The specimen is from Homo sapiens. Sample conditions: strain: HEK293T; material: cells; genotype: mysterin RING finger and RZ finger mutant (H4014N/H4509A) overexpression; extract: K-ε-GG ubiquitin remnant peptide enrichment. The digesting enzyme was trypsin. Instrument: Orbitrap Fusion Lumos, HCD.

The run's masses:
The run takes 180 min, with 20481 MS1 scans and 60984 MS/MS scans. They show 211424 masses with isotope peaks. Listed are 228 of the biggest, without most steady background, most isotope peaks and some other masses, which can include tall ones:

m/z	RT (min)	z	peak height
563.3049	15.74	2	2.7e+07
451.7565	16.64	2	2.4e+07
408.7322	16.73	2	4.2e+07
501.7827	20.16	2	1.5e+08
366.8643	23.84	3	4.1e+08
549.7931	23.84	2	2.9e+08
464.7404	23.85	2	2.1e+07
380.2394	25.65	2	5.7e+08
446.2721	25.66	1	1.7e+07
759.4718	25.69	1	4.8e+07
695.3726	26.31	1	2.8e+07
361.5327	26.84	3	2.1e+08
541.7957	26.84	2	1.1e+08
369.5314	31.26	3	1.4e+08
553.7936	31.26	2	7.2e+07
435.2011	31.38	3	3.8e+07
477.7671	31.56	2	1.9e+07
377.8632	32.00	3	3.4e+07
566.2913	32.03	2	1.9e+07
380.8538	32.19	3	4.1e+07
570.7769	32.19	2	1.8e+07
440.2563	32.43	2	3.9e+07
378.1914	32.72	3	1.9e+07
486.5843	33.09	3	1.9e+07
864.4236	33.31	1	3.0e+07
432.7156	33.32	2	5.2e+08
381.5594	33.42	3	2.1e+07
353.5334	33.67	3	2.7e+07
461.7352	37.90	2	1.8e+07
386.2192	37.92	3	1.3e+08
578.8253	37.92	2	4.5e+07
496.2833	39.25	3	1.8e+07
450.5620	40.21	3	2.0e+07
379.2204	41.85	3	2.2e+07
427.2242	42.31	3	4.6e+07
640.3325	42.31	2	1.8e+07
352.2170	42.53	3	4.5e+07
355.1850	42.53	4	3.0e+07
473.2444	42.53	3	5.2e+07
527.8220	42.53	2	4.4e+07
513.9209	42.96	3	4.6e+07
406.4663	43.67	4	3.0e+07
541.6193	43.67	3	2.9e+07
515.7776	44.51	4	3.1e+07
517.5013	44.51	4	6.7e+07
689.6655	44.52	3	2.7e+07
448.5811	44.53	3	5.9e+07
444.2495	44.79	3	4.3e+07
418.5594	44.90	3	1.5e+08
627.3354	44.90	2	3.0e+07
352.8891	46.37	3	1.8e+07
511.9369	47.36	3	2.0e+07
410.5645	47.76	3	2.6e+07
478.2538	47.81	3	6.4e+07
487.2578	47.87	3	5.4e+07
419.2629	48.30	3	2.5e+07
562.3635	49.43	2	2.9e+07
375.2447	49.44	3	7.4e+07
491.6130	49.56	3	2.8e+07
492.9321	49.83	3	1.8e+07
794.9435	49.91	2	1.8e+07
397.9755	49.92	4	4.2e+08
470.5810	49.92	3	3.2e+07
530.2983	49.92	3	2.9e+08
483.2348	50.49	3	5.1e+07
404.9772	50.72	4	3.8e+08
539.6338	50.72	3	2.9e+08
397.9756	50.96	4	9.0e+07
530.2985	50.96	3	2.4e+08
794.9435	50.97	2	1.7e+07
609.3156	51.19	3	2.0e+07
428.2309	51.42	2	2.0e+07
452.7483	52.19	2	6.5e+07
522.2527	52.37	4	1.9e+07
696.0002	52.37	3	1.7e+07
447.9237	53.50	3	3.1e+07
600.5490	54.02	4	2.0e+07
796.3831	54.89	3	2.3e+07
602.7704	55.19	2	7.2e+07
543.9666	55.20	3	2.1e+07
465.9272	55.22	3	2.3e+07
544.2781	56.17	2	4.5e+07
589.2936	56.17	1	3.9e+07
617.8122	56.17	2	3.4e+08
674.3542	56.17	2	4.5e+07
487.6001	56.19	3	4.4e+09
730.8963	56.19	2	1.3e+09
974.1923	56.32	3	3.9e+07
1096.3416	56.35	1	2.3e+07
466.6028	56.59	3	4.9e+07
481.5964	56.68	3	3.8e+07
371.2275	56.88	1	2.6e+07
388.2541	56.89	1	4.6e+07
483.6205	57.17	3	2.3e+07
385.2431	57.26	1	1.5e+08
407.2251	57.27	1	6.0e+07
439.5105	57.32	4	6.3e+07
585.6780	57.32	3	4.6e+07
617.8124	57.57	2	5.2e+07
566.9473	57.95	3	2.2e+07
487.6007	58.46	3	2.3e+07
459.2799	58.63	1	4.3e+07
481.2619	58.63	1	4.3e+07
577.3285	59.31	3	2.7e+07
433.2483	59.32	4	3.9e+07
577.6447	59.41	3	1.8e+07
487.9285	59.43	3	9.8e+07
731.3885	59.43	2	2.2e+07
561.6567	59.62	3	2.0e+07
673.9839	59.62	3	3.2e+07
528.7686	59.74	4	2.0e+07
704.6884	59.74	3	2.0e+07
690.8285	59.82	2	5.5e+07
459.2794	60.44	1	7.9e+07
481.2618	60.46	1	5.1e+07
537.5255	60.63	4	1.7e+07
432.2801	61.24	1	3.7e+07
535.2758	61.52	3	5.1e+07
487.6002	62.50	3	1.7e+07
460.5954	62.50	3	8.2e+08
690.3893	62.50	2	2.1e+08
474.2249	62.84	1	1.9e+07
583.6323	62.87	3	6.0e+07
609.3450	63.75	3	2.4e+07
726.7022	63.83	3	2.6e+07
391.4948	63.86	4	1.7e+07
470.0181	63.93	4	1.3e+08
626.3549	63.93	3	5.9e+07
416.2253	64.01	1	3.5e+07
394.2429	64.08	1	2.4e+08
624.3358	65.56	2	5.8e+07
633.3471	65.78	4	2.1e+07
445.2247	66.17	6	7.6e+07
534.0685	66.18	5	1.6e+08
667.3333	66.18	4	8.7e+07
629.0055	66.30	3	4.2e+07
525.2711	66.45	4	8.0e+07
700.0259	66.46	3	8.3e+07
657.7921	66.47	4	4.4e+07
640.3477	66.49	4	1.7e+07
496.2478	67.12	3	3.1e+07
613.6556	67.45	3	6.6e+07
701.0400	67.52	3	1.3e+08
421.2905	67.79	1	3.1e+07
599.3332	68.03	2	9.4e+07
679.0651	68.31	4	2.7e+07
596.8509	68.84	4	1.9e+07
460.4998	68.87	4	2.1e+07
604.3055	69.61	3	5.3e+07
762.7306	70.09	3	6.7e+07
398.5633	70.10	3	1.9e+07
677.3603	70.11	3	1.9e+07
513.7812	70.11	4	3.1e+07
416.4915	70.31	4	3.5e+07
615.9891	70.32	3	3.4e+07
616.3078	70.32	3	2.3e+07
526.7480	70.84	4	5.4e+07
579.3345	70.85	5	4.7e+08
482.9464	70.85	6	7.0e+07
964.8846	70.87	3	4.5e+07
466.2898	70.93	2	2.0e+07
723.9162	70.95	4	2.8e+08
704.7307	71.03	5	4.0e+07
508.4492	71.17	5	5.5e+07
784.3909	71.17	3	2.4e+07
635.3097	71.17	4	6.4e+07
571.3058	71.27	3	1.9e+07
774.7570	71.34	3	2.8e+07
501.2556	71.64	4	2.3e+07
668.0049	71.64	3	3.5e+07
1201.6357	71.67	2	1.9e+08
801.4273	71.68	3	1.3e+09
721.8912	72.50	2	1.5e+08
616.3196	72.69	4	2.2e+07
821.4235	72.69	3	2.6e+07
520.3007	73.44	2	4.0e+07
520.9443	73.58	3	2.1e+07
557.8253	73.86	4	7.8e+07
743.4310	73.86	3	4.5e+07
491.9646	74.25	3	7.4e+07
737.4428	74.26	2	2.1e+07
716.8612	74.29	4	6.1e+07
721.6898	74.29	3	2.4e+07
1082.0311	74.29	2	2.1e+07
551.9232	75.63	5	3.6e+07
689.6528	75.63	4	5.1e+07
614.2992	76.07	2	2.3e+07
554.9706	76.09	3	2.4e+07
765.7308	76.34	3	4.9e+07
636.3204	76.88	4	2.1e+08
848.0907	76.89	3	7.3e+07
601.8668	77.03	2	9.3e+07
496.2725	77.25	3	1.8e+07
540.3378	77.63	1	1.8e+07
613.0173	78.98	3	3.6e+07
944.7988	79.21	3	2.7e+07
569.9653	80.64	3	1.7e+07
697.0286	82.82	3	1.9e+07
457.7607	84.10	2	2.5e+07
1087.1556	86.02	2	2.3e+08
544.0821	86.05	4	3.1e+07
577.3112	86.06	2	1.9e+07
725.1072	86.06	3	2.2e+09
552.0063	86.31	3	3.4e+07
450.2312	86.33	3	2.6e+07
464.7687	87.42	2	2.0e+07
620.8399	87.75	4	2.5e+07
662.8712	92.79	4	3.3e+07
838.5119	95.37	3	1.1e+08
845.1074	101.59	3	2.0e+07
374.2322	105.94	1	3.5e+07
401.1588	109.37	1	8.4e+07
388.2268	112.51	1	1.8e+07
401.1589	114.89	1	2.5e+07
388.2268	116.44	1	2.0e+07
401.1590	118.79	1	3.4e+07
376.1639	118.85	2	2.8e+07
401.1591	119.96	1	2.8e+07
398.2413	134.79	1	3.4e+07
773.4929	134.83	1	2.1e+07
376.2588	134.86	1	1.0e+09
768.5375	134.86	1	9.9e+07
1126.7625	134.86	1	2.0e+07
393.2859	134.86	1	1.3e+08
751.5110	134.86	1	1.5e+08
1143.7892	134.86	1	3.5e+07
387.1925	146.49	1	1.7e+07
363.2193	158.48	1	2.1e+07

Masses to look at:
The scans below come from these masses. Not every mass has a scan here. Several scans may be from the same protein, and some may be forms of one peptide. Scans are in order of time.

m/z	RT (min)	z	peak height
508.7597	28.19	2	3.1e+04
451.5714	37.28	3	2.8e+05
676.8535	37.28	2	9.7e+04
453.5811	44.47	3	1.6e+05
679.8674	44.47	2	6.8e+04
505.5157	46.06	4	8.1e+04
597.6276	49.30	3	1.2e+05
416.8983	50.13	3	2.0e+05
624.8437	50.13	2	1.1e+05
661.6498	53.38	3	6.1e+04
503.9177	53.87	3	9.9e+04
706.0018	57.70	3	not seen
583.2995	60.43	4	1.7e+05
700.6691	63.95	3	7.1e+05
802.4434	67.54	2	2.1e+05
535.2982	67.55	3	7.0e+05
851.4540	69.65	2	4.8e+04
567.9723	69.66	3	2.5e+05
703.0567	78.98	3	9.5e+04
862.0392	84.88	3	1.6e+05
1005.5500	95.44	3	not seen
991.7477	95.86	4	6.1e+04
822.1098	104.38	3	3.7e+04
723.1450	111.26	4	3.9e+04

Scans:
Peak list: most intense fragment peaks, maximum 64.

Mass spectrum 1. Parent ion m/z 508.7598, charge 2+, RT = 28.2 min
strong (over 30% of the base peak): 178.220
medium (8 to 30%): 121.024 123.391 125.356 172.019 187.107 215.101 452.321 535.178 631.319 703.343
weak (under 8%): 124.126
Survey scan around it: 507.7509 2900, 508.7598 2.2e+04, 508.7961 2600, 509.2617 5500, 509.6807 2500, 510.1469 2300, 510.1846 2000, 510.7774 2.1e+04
Annotation: y(5) at 703.343; b(2) at 215.101; a(2) at 187.107
Matches:
* DVVGDK[+114.0429]NR, 90%
From: Superkiller complex protein 3 (SKIC3, Q6PGP7)

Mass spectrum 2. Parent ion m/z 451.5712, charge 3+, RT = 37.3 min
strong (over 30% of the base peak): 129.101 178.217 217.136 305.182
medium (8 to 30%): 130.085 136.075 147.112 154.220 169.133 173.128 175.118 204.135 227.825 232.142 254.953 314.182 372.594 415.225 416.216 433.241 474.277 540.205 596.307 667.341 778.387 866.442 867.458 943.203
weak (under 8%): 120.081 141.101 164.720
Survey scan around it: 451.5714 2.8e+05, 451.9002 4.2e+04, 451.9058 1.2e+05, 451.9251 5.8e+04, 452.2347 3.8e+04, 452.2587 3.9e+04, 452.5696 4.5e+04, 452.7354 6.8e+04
Annotation: y(1) at 147.112; y(2) at 204.135; y(3) at 305.182; y(4) at 433.241; y(5) at 596.307; y(6) at 667.341; y(8) at 866.442; y(1)-H2O at 129.101; y(1)-NH3 at 130.085; y(4)-H2O at 415.225; y(4)-NH3 at 416.216; a(2) at 217.136; int(K[+114.0429]A) at 314.182; imm. Y at 136.075
Matches:
* IMK[+114.0429]AQAYQTGK, 99%
From: Endoplasmin (HSP90B1, P14625) (or a close relative)

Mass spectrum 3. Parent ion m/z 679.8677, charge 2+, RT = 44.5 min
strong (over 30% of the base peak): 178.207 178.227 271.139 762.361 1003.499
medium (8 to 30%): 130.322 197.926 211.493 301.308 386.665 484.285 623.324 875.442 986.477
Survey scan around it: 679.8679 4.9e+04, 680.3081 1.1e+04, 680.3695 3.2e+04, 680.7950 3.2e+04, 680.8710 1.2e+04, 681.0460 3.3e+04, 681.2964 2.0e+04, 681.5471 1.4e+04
Annotation: y(6) at 762.361; y(7) at 875.442; y(8) at 1003.499; y(9)(2+) at 623.324; b(3) at 484.285; y(8)-NH3 at 986.477
Matches:
* IK[+114.0429]QITEEVER, 90%
From: Mitofusin-2 (MFN2, O95140)

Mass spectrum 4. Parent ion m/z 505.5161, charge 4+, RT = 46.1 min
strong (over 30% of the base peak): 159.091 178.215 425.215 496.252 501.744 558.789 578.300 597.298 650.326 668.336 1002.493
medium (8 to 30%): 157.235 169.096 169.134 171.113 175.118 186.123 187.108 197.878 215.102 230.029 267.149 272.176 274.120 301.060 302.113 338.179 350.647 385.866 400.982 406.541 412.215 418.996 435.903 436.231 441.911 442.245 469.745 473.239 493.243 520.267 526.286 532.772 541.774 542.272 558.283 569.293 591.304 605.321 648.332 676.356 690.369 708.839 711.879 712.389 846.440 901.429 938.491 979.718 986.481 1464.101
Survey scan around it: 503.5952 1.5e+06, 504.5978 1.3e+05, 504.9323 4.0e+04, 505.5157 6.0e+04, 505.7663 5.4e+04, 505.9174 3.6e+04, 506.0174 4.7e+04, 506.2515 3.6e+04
Annotation: y(1) at 175.118; y(2) at 338.179; y(3) at 425.215; y(4) at 496.252; y(5) at 597.298; y(6) at 668.336; b(2) at 171.113; b(10)(2+) at 578.300; b(10)(3+) at 385.866; b(12)(2+) at 676.356; b(13)(2+) at 711.879; y(6)-H2O at 650.326; y(8)-H2O at 846.440; y(11)-NH3(2+) at 605.321; b(10)-H2O(2+) at 569.293
Matches:
* GIGK[+114.0429]DHAKFSPVATASYR, 55%
* GIGKDHAK[+114.0429]FSPVATASYR, 35%
The fragments leave the site open.
From: DNA-directed RNA polymerases I and III subunit RPAC1 (POLR1C, O15160)

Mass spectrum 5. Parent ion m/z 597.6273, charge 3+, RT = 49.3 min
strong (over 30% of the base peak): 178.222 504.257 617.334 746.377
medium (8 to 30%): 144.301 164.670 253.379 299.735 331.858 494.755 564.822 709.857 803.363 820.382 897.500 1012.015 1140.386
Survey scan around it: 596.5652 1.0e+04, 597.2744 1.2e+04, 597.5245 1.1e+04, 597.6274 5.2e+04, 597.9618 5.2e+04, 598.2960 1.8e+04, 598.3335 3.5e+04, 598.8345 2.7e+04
Annotation: y(5) at 504.257; y(6) at 617.334; y(7) at 746.377; y(8)(2+) at 494.755; y(12)(2+) at 709.857; b(7) at 803.363
Matches:
* KDEPDAFK[+114.0429]ELGTGNR, 90%
From: Prolyl 4-hydroxylase subunit alpha-1 (P4HA1, P13674)

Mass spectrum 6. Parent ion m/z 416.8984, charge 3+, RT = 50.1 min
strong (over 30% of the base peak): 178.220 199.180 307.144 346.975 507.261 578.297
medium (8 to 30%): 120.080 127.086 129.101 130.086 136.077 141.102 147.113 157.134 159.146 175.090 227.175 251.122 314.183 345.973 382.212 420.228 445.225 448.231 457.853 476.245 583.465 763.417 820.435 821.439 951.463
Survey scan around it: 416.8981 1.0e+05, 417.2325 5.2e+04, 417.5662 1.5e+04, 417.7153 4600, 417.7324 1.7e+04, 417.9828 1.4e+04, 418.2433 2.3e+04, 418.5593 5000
Annotation: y(1) at 147.113; y(2) at 307.144; y(3) at 420.228; y(4) at 507.261; y(5) at 578.297; y(6) at 820.435; y(7)(2+) at 476.245; b(2) at 227.175; y(1)-H2O at 129.101; y(1)-NH3 at 130.086; a(2) at 199.180; int(K[+114.0429]A) at 314.183; int(AMK[+114.0429]) at 445.225
Matches:
* ILAMK[+114.0429]ASLC[+57.0215]K, 99%
From: Mediator of RNA polymerase II transcription subunit 16 (MED16, Q9Y2X0)

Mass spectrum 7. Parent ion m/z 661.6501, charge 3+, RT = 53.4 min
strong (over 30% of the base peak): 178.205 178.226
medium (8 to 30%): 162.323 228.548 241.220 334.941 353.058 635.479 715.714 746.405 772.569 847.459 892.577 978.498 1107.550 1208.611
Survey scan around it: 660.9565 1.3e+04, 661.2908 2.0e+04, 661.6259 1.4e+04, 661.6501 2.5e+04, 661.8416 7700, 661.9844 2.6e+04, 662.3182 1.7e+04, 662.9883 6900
Annotation: y(5) at 746.405; y(6) at 847.459; y(7) at 978.498; y(8) at 1107.550; y(9) at 1208.611
Matches:
* QTEDLTSTEMTEK[+114.0429]SIR, 90%
From: Centromere protein P (CENPP, Q6IPU0)

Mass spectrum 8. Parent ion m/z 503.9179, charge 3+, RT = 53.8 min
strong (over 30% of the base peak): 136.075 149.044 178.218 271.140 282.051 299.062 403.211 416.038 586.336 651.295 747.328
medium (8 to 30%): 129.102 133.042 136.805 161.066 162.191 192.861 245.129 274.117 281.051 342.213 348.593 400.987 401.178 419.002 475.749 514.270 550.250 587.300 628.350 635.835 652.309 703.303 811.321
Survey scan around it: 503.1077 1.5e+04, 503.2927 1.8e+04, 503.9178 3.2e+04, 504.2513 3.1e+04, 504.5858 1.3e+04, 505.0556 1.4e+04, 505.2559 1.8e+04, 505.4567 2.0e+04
Annotation: y(3) at 403.211; y(4) at 550.250; y(5) at 651.295; y(6) at 811.321; b(2) at 342.213; b(4) at 586.336; y(5)-CH4SO at 587.300; y(6)-CH4SO at 747.328; imm. C(cam) at 133.042
Matches:
* VK[+114.0429]PFIC[+57.0215]TM[+15.9949]PMR, 98%
From: Cilia- and flagella-associated protein 20 (CFAP20, Q9Y6A4)

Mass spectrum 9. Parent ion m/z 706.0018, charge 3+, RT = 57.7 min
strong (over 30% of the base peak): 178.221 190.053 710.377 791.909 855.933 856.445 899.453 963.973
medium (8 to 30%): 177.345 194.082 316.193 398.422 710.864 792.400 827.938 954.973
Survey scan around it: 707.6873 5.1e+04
Annotation: y(13)(2+) at 710.377; y(14)(2+) at 791.909; y(16)(2+) at 855.933; y(17)(2+) at 899.453; y(18)(2+) at 963.973; b(1) at 190.053; y(18)-H2O(2+) at 954.973
Matches:
* [+42.0106]-M[+15.9949]ESGAYGAAK[+114.0429]AGGSFDLRR, 90%
From: Synaptogyrin-2 (SYNGR2, O43760)

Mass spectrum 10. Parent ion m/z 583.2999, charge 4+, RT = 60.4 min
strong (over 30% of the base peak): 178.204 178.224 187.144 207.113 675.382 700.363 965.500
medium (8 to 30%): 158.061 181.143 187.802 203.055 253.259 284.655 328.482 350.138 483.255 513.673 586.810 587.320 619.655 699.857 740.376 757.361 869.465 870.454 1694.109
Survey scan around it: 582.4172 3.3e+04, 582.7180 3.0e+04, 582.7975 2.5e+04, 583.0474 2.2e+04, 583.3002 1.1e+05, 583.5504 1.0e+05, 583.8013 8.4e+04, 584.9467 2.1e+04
Annotation: y(6) at 675.382; y(8) at 869.465; y(11)(2+) at 586.810; y(13)(2+) at 699.857; y(14)(2+) at 757.361; y(16)(3+) at 619.655; a(2) at 187.144; y(13)(2+) M+1 at 700.363
Matches:
* LTSTATK[+114.0429]DPEGFVGHPVNAFK, 90%
From: Prolyl 4-hydroxylase subunit alpha-1 (P4HA1, P13674)

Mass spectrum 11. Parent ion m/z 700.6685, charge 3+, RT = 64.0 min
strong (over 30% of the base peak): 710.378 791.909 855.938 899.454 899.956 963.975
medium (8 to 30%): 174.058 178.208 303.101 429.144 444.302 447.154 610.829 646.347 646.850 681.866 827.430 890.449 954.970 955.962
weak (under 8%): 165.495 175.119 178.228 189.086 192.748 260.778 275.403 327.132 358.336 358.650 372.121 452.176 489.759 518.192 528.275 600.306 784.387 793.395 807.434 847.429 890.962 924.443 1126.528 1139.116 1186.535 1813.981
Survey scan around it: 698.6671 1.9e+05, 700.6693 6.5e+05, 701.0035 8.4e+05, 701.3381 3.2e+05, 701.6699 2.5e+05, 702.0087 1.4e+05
Against scan 9, this peptide measures about 16.00 Da lighter. Recurring here: that scan's y(13)(2+), y(14)(2+), y(16)(2+), y(17)(2+) and y(18)(2+). Moved by the same mass: that scan's b(1) to 174.058.
Annotation: y(1) at 175.119; y(3) at 444.302; y(9)(2+) at 489.759; y(10)(2+) at 610.829; y(11)(2+) at 646.347; y(12)(2+) at 681.866; y(13)(2+) at 710.378; y(14)(2+) at 791.909; y(15)(2+) at 827.430; y(16)(2+) at 855.938; y(17)(2+) at 899.454; y(18)(2+) at 963.975; b(1) at 174.058; b(2) at 303.101; b(4) at 447.154; b(5) at 518.192; y(8)-NH3 at 890.449; y(16)-NH3(2+) at 847.429; y(18)-H2O(2+) at 954.970; b(3)-H2O at 372.121; b(4)-H2O at 429.144; y(11)(2+) M+1 at 646.850; y(17)(2+) M+1 at 899.956
Matches:
* [+42.0106]-MESGAYGAAK[+114.0429]AGGSFDLRR, 99%
From: Synaptogyrin-2 (SYNGR2, O43760)

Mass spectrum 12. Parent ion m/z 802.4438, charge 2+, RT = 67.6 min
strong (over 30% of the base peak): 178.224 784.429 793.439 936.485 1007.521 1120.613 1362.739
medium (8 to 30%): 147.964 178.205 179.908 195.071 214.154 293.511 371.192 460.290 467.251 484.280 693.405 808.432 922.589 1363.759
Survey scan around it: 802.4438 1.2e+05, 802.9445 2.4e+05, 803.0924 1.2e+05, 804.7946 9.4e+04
Annotation: y(4) at 693.405; y(5) at 808.432; y(6) at 936.485; y(7) at 1007.521; y(8) at 1120.613; y(10) at 1362.739; b(3) at 371.192; b(4) at 484.280; b(4)-NH3 at 467.251; a(2) at 214.154; parent-H2O(2+) at 793.439
Matches:
* QLELLAQDYK[+114.0429]LR, 99%
From: Mitofusin-2 (MFN2, O95140)

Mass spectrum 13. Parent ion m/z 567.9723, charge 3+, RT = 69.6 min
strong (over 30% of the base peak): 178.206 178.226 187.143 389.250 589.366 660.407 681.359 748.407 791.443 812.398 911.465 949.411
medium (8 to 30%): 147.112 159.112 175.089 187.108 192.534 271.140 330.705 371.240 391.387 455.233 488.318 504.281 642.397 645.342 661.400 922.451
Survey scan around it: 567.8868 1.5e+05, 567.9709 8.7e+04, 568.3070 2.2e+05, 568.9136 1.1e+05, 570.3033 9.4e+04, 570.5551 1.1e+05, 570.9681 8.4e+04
Annotation: y(1) at 147.112; y(2) at 389.250; y(3) at 488.318; y(4) at 589.366; y(5) at 660.407; y(5)(2+) at 330.705; y(6) at 791.443; b(8) at 681.359; b(9) at 812.398; b(10) at 911.465; y(2)-H2O at 371.240; y(5)-H2O at 642.397
Matches:
* LPAAGVGDMVMATVK[+114.0429]K, 98%
From: Large ribosomal subunit protein uL14 (RPL23, P62829)

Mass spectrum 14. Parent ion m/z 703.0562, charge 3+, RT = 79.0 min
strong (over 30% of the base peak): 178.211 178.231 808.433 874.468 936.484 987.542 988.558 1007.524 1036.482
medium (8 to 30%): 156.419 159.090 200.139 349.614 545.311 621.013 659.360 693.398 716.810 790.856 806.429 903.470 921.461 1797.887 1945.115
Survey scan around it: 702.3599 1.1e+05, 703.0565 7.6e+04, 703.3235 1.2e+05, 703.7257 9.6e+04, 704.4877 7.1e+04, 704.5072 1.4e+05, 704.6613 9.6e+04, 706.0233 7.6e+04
Against scan 12, the neutral mass is about 503.27 Da heavier. The peaks in common include scan 12's y(4), y(5), y(6) and y(7). Moved by the same mass: scan 12's b(3) to 874.468 (b(7) here), b(4) to 987.542 (b(8) here).
Annotation: y(4) at 693.398; y(5) at 808.433; y(6) at 936.484; y(7) at 1007.524; b(7) at 874.468; b(8) at 987.542
Matches:
* FIDKQLELLAQDYK[+114.0429]LR, 90%
From: Mitofusin-2 (MFN2, O95140)

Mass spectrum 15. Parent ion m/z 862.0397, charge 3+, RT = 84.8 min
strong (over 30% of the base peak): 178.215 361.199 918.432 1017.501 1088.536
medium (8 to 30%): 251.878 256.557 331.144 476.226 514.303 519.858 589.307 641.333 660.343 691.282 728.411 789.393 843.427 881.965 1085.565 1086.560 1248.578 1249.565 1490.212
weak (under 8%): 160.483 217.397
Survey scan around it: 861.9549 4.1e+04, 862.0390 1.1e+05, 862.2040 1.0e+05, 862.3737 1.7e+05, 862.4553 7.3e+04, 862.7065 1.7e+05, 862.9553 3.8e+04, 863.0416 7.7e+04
Annotation: none
Matches: unassigned

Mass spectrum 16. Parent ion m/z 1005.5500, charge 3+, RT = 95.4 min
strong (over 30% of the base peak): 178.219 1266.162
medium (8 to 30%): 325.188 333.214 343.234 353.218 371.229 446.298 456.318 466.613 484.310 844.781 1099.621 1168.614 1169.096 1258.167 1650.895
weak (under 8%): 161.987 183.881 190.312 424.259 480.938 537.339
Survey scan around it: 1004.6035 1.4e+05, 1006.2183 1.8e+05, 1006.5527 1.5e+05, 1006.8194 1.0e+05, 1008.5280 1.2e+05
Annotation: y(3) at 333.214; y(4) at 446.298; y(23)(2+) at 1266.162; b(4) at 371.229; b(5) at 484.310; b(4)-H2O at 353.218; a(4) at 343.234; a(5) at 456.318; int(PVGA) at 325.188; int(PVGAV) at 424.259; int(PVGAVI) at 537.339
Matches:
* ISLGLPVGAVINC[+57.0215]ADNTGAK[+114.0429]NLYIISVK, 60%
* anything else, 40%
From: Large ribosomal subunit protein uL14 (RPL23, P62829), if the peptide is right

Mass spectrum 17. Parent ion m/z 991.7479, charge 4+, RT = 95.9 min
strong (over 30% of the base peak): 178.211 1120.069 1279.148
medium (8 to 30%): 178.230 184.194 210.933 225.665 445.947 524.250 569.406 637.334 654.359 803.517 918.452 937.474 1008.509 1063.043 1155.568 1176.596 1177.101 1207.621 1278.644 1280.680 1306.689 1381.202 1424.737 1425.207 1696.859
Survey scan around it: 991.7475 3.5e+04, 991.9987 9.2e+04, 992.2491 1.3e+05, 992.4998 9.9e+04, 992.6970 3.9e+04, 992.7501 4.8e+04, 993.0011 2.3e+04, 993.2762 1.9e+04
Annotation: y(5) at 569.406; y(7) at 803.517; y(10) at 1207.621; y(11) at 1306.689; y(17)(2+) at 1063.043; y(18)(2+) at 1120.069; y(19)(2+) at 1176.596; y(21)(2+) at 1278.644; b(6) at 654.359; b(5)-NH3 at 524.250; b(6)-NH3 at 637.334; y(19)(2+) M+1 at 1177.101
Matches:
* QALNNLQSTFSGFGFINSENVFK[+114.0429]VC[+57.0215]DEPHPLLVK, 90%
From: Replication factor C subunit 2 (RFC2, P35250)

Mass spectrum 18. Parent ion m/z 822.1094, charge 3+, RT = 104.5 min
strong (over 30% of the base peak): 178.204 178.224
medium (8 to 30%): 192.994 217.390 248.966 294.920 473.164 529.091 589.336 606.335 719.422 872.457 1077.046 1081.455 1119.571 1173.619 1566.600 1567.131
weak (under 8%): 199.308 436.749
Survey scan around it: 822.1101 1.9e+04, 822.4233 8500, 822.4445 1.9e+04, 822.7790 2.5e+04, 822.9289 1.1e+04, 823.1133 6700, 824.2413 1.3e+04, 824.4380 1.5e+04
Annotation: y(5) at 606.335; y(6) at 719.422; y(10) at 1173.619; y(19)(2+) at 1119.571
Matches:
* ILAHLWHLGYSPEDIIGNIFR, 60%
* anything else, 40%
From: Replication factor C subunit 2 (RFC2, P35250), if the peptide is right

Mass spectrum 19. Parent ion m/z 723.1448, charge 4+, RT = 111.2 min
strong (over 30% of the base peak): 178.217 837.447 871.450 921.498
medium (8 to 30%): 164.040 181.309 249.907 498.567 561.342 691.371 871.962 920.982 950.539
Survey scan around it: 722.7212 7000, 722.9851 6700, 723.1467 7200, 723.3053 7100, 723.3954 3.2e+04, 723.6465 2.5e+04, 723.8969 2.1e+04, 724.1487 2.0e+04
Annotation: y(5) at 561.342; y(7) at 837.447; y(8) at 950.539; b(15)(2+) at 871.450; b(16)(2+) at 920.982
Matches:
* RIKEDEDDKTVLDLAVVLFETATLR, 60%
* anything else, 40%
From: Endoplasmin (HSP90B1, P14625), if the peptide is right

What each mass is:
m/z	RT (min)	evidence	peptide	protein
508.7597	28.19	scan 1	DVVGDK[+114.0429]NR	SKIC3
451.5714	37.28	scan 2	IMK[+114.0429]AQAYQTGK	HSP90B1 (or a close relative)
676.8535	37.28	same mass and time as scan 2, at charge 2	IMK[+114.0429]AQAYQTGK	HSP90B1 (or a close relative)
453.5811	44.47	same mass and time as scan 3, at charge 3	IK[+114.0429]QITEEVER	MFN2
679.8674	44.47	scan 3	IK[+114.0429]QITEEVER	MFN2
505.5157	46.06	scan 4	GIGK[+114.0429]DHAKFSPVATASYR (site uncertain)	POLR1C
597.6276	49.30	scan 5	KDEPDAFK[+114.0429]ELGTGNR	P4HA1
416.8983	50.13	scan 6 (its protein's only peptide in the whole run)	ILAMK[+114.0429]ASLC[+57.0215]K	MED16 (rests on one peptide)
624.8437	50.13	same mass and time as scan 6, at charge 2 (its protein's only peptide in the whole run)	ILAMK[+114.0429]ASLC[+57.0215]K	MED16 (rests on one peptide)
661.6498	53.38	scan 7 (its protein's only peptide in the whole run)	QTEDLTSTEMTEK[+114.0429]SIR	CENPP (rests on one peptide)
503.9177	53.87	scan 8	VK[+114.0429]PFIC[+57.0215]TM[+15.9949]PMR	CFAP20
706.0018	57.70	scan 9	[+42.0106]-M[+15.9949]ESGAYGAAK[+114.0429]AGGSFDLRR	SYNGR2
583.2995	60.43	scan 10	LTSTATK[+114.0429]DPEGFVGHPVNAFK	P4HA1
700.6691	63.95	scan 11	[+42.0106]-MESGAYGAAK[+114.0429]AGGSFDLRR	SYNGR2
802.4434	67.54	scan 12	QLELLAQDYK[+114.0429]LR	MFN2
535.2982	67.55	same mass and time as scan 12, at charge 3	QLELLAQDYK[+114.0429]LR	MFN2
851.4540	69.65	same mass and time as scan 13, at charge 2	LPAAGVGDMVMATVK[+114.0429]K	RPL23
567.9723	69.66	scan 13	LPAAGVGDMVMATVK[+114.0429]K	RPL23
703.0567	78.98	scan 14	FIDKQLELLAQDYK[+114.0429]LR	MFN2
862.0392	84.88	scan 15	unknown	-
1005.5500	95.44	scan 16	ISLGLPVGAVINC[+57.0215]ADNTGAK[+114.0429]NLYIISVK (uncertain)	RPL23, if the peptide is right
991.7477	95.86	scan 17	QALNNLQSTFSGFGFINSENVFK[+114.0429]VC[+57.0215]DEPHPLLVK	RFC2
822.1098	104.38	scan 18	ILAHLWHLGYSPEDIIGNIFR (uncertain)	RFC2, if the peptide is right
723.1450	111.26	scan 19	RIKEDEDDKTVLDLAVVLFETATLR (uncertain)	HSP90B1, if the peptide is right

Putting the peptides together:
- Scans 3, 12 and 14: 3 peptides of Mitofusin-2 (MFN2, O95140). These scans cover residues 403-428 of its 757 residues.
- Scans 5 and 10: 2 peptides of Prolyl 4-hydroxylase subunit alpha-1 (P4HA1, P13674). These scans cover residues 66-86 and 435-449 of its 534 residues.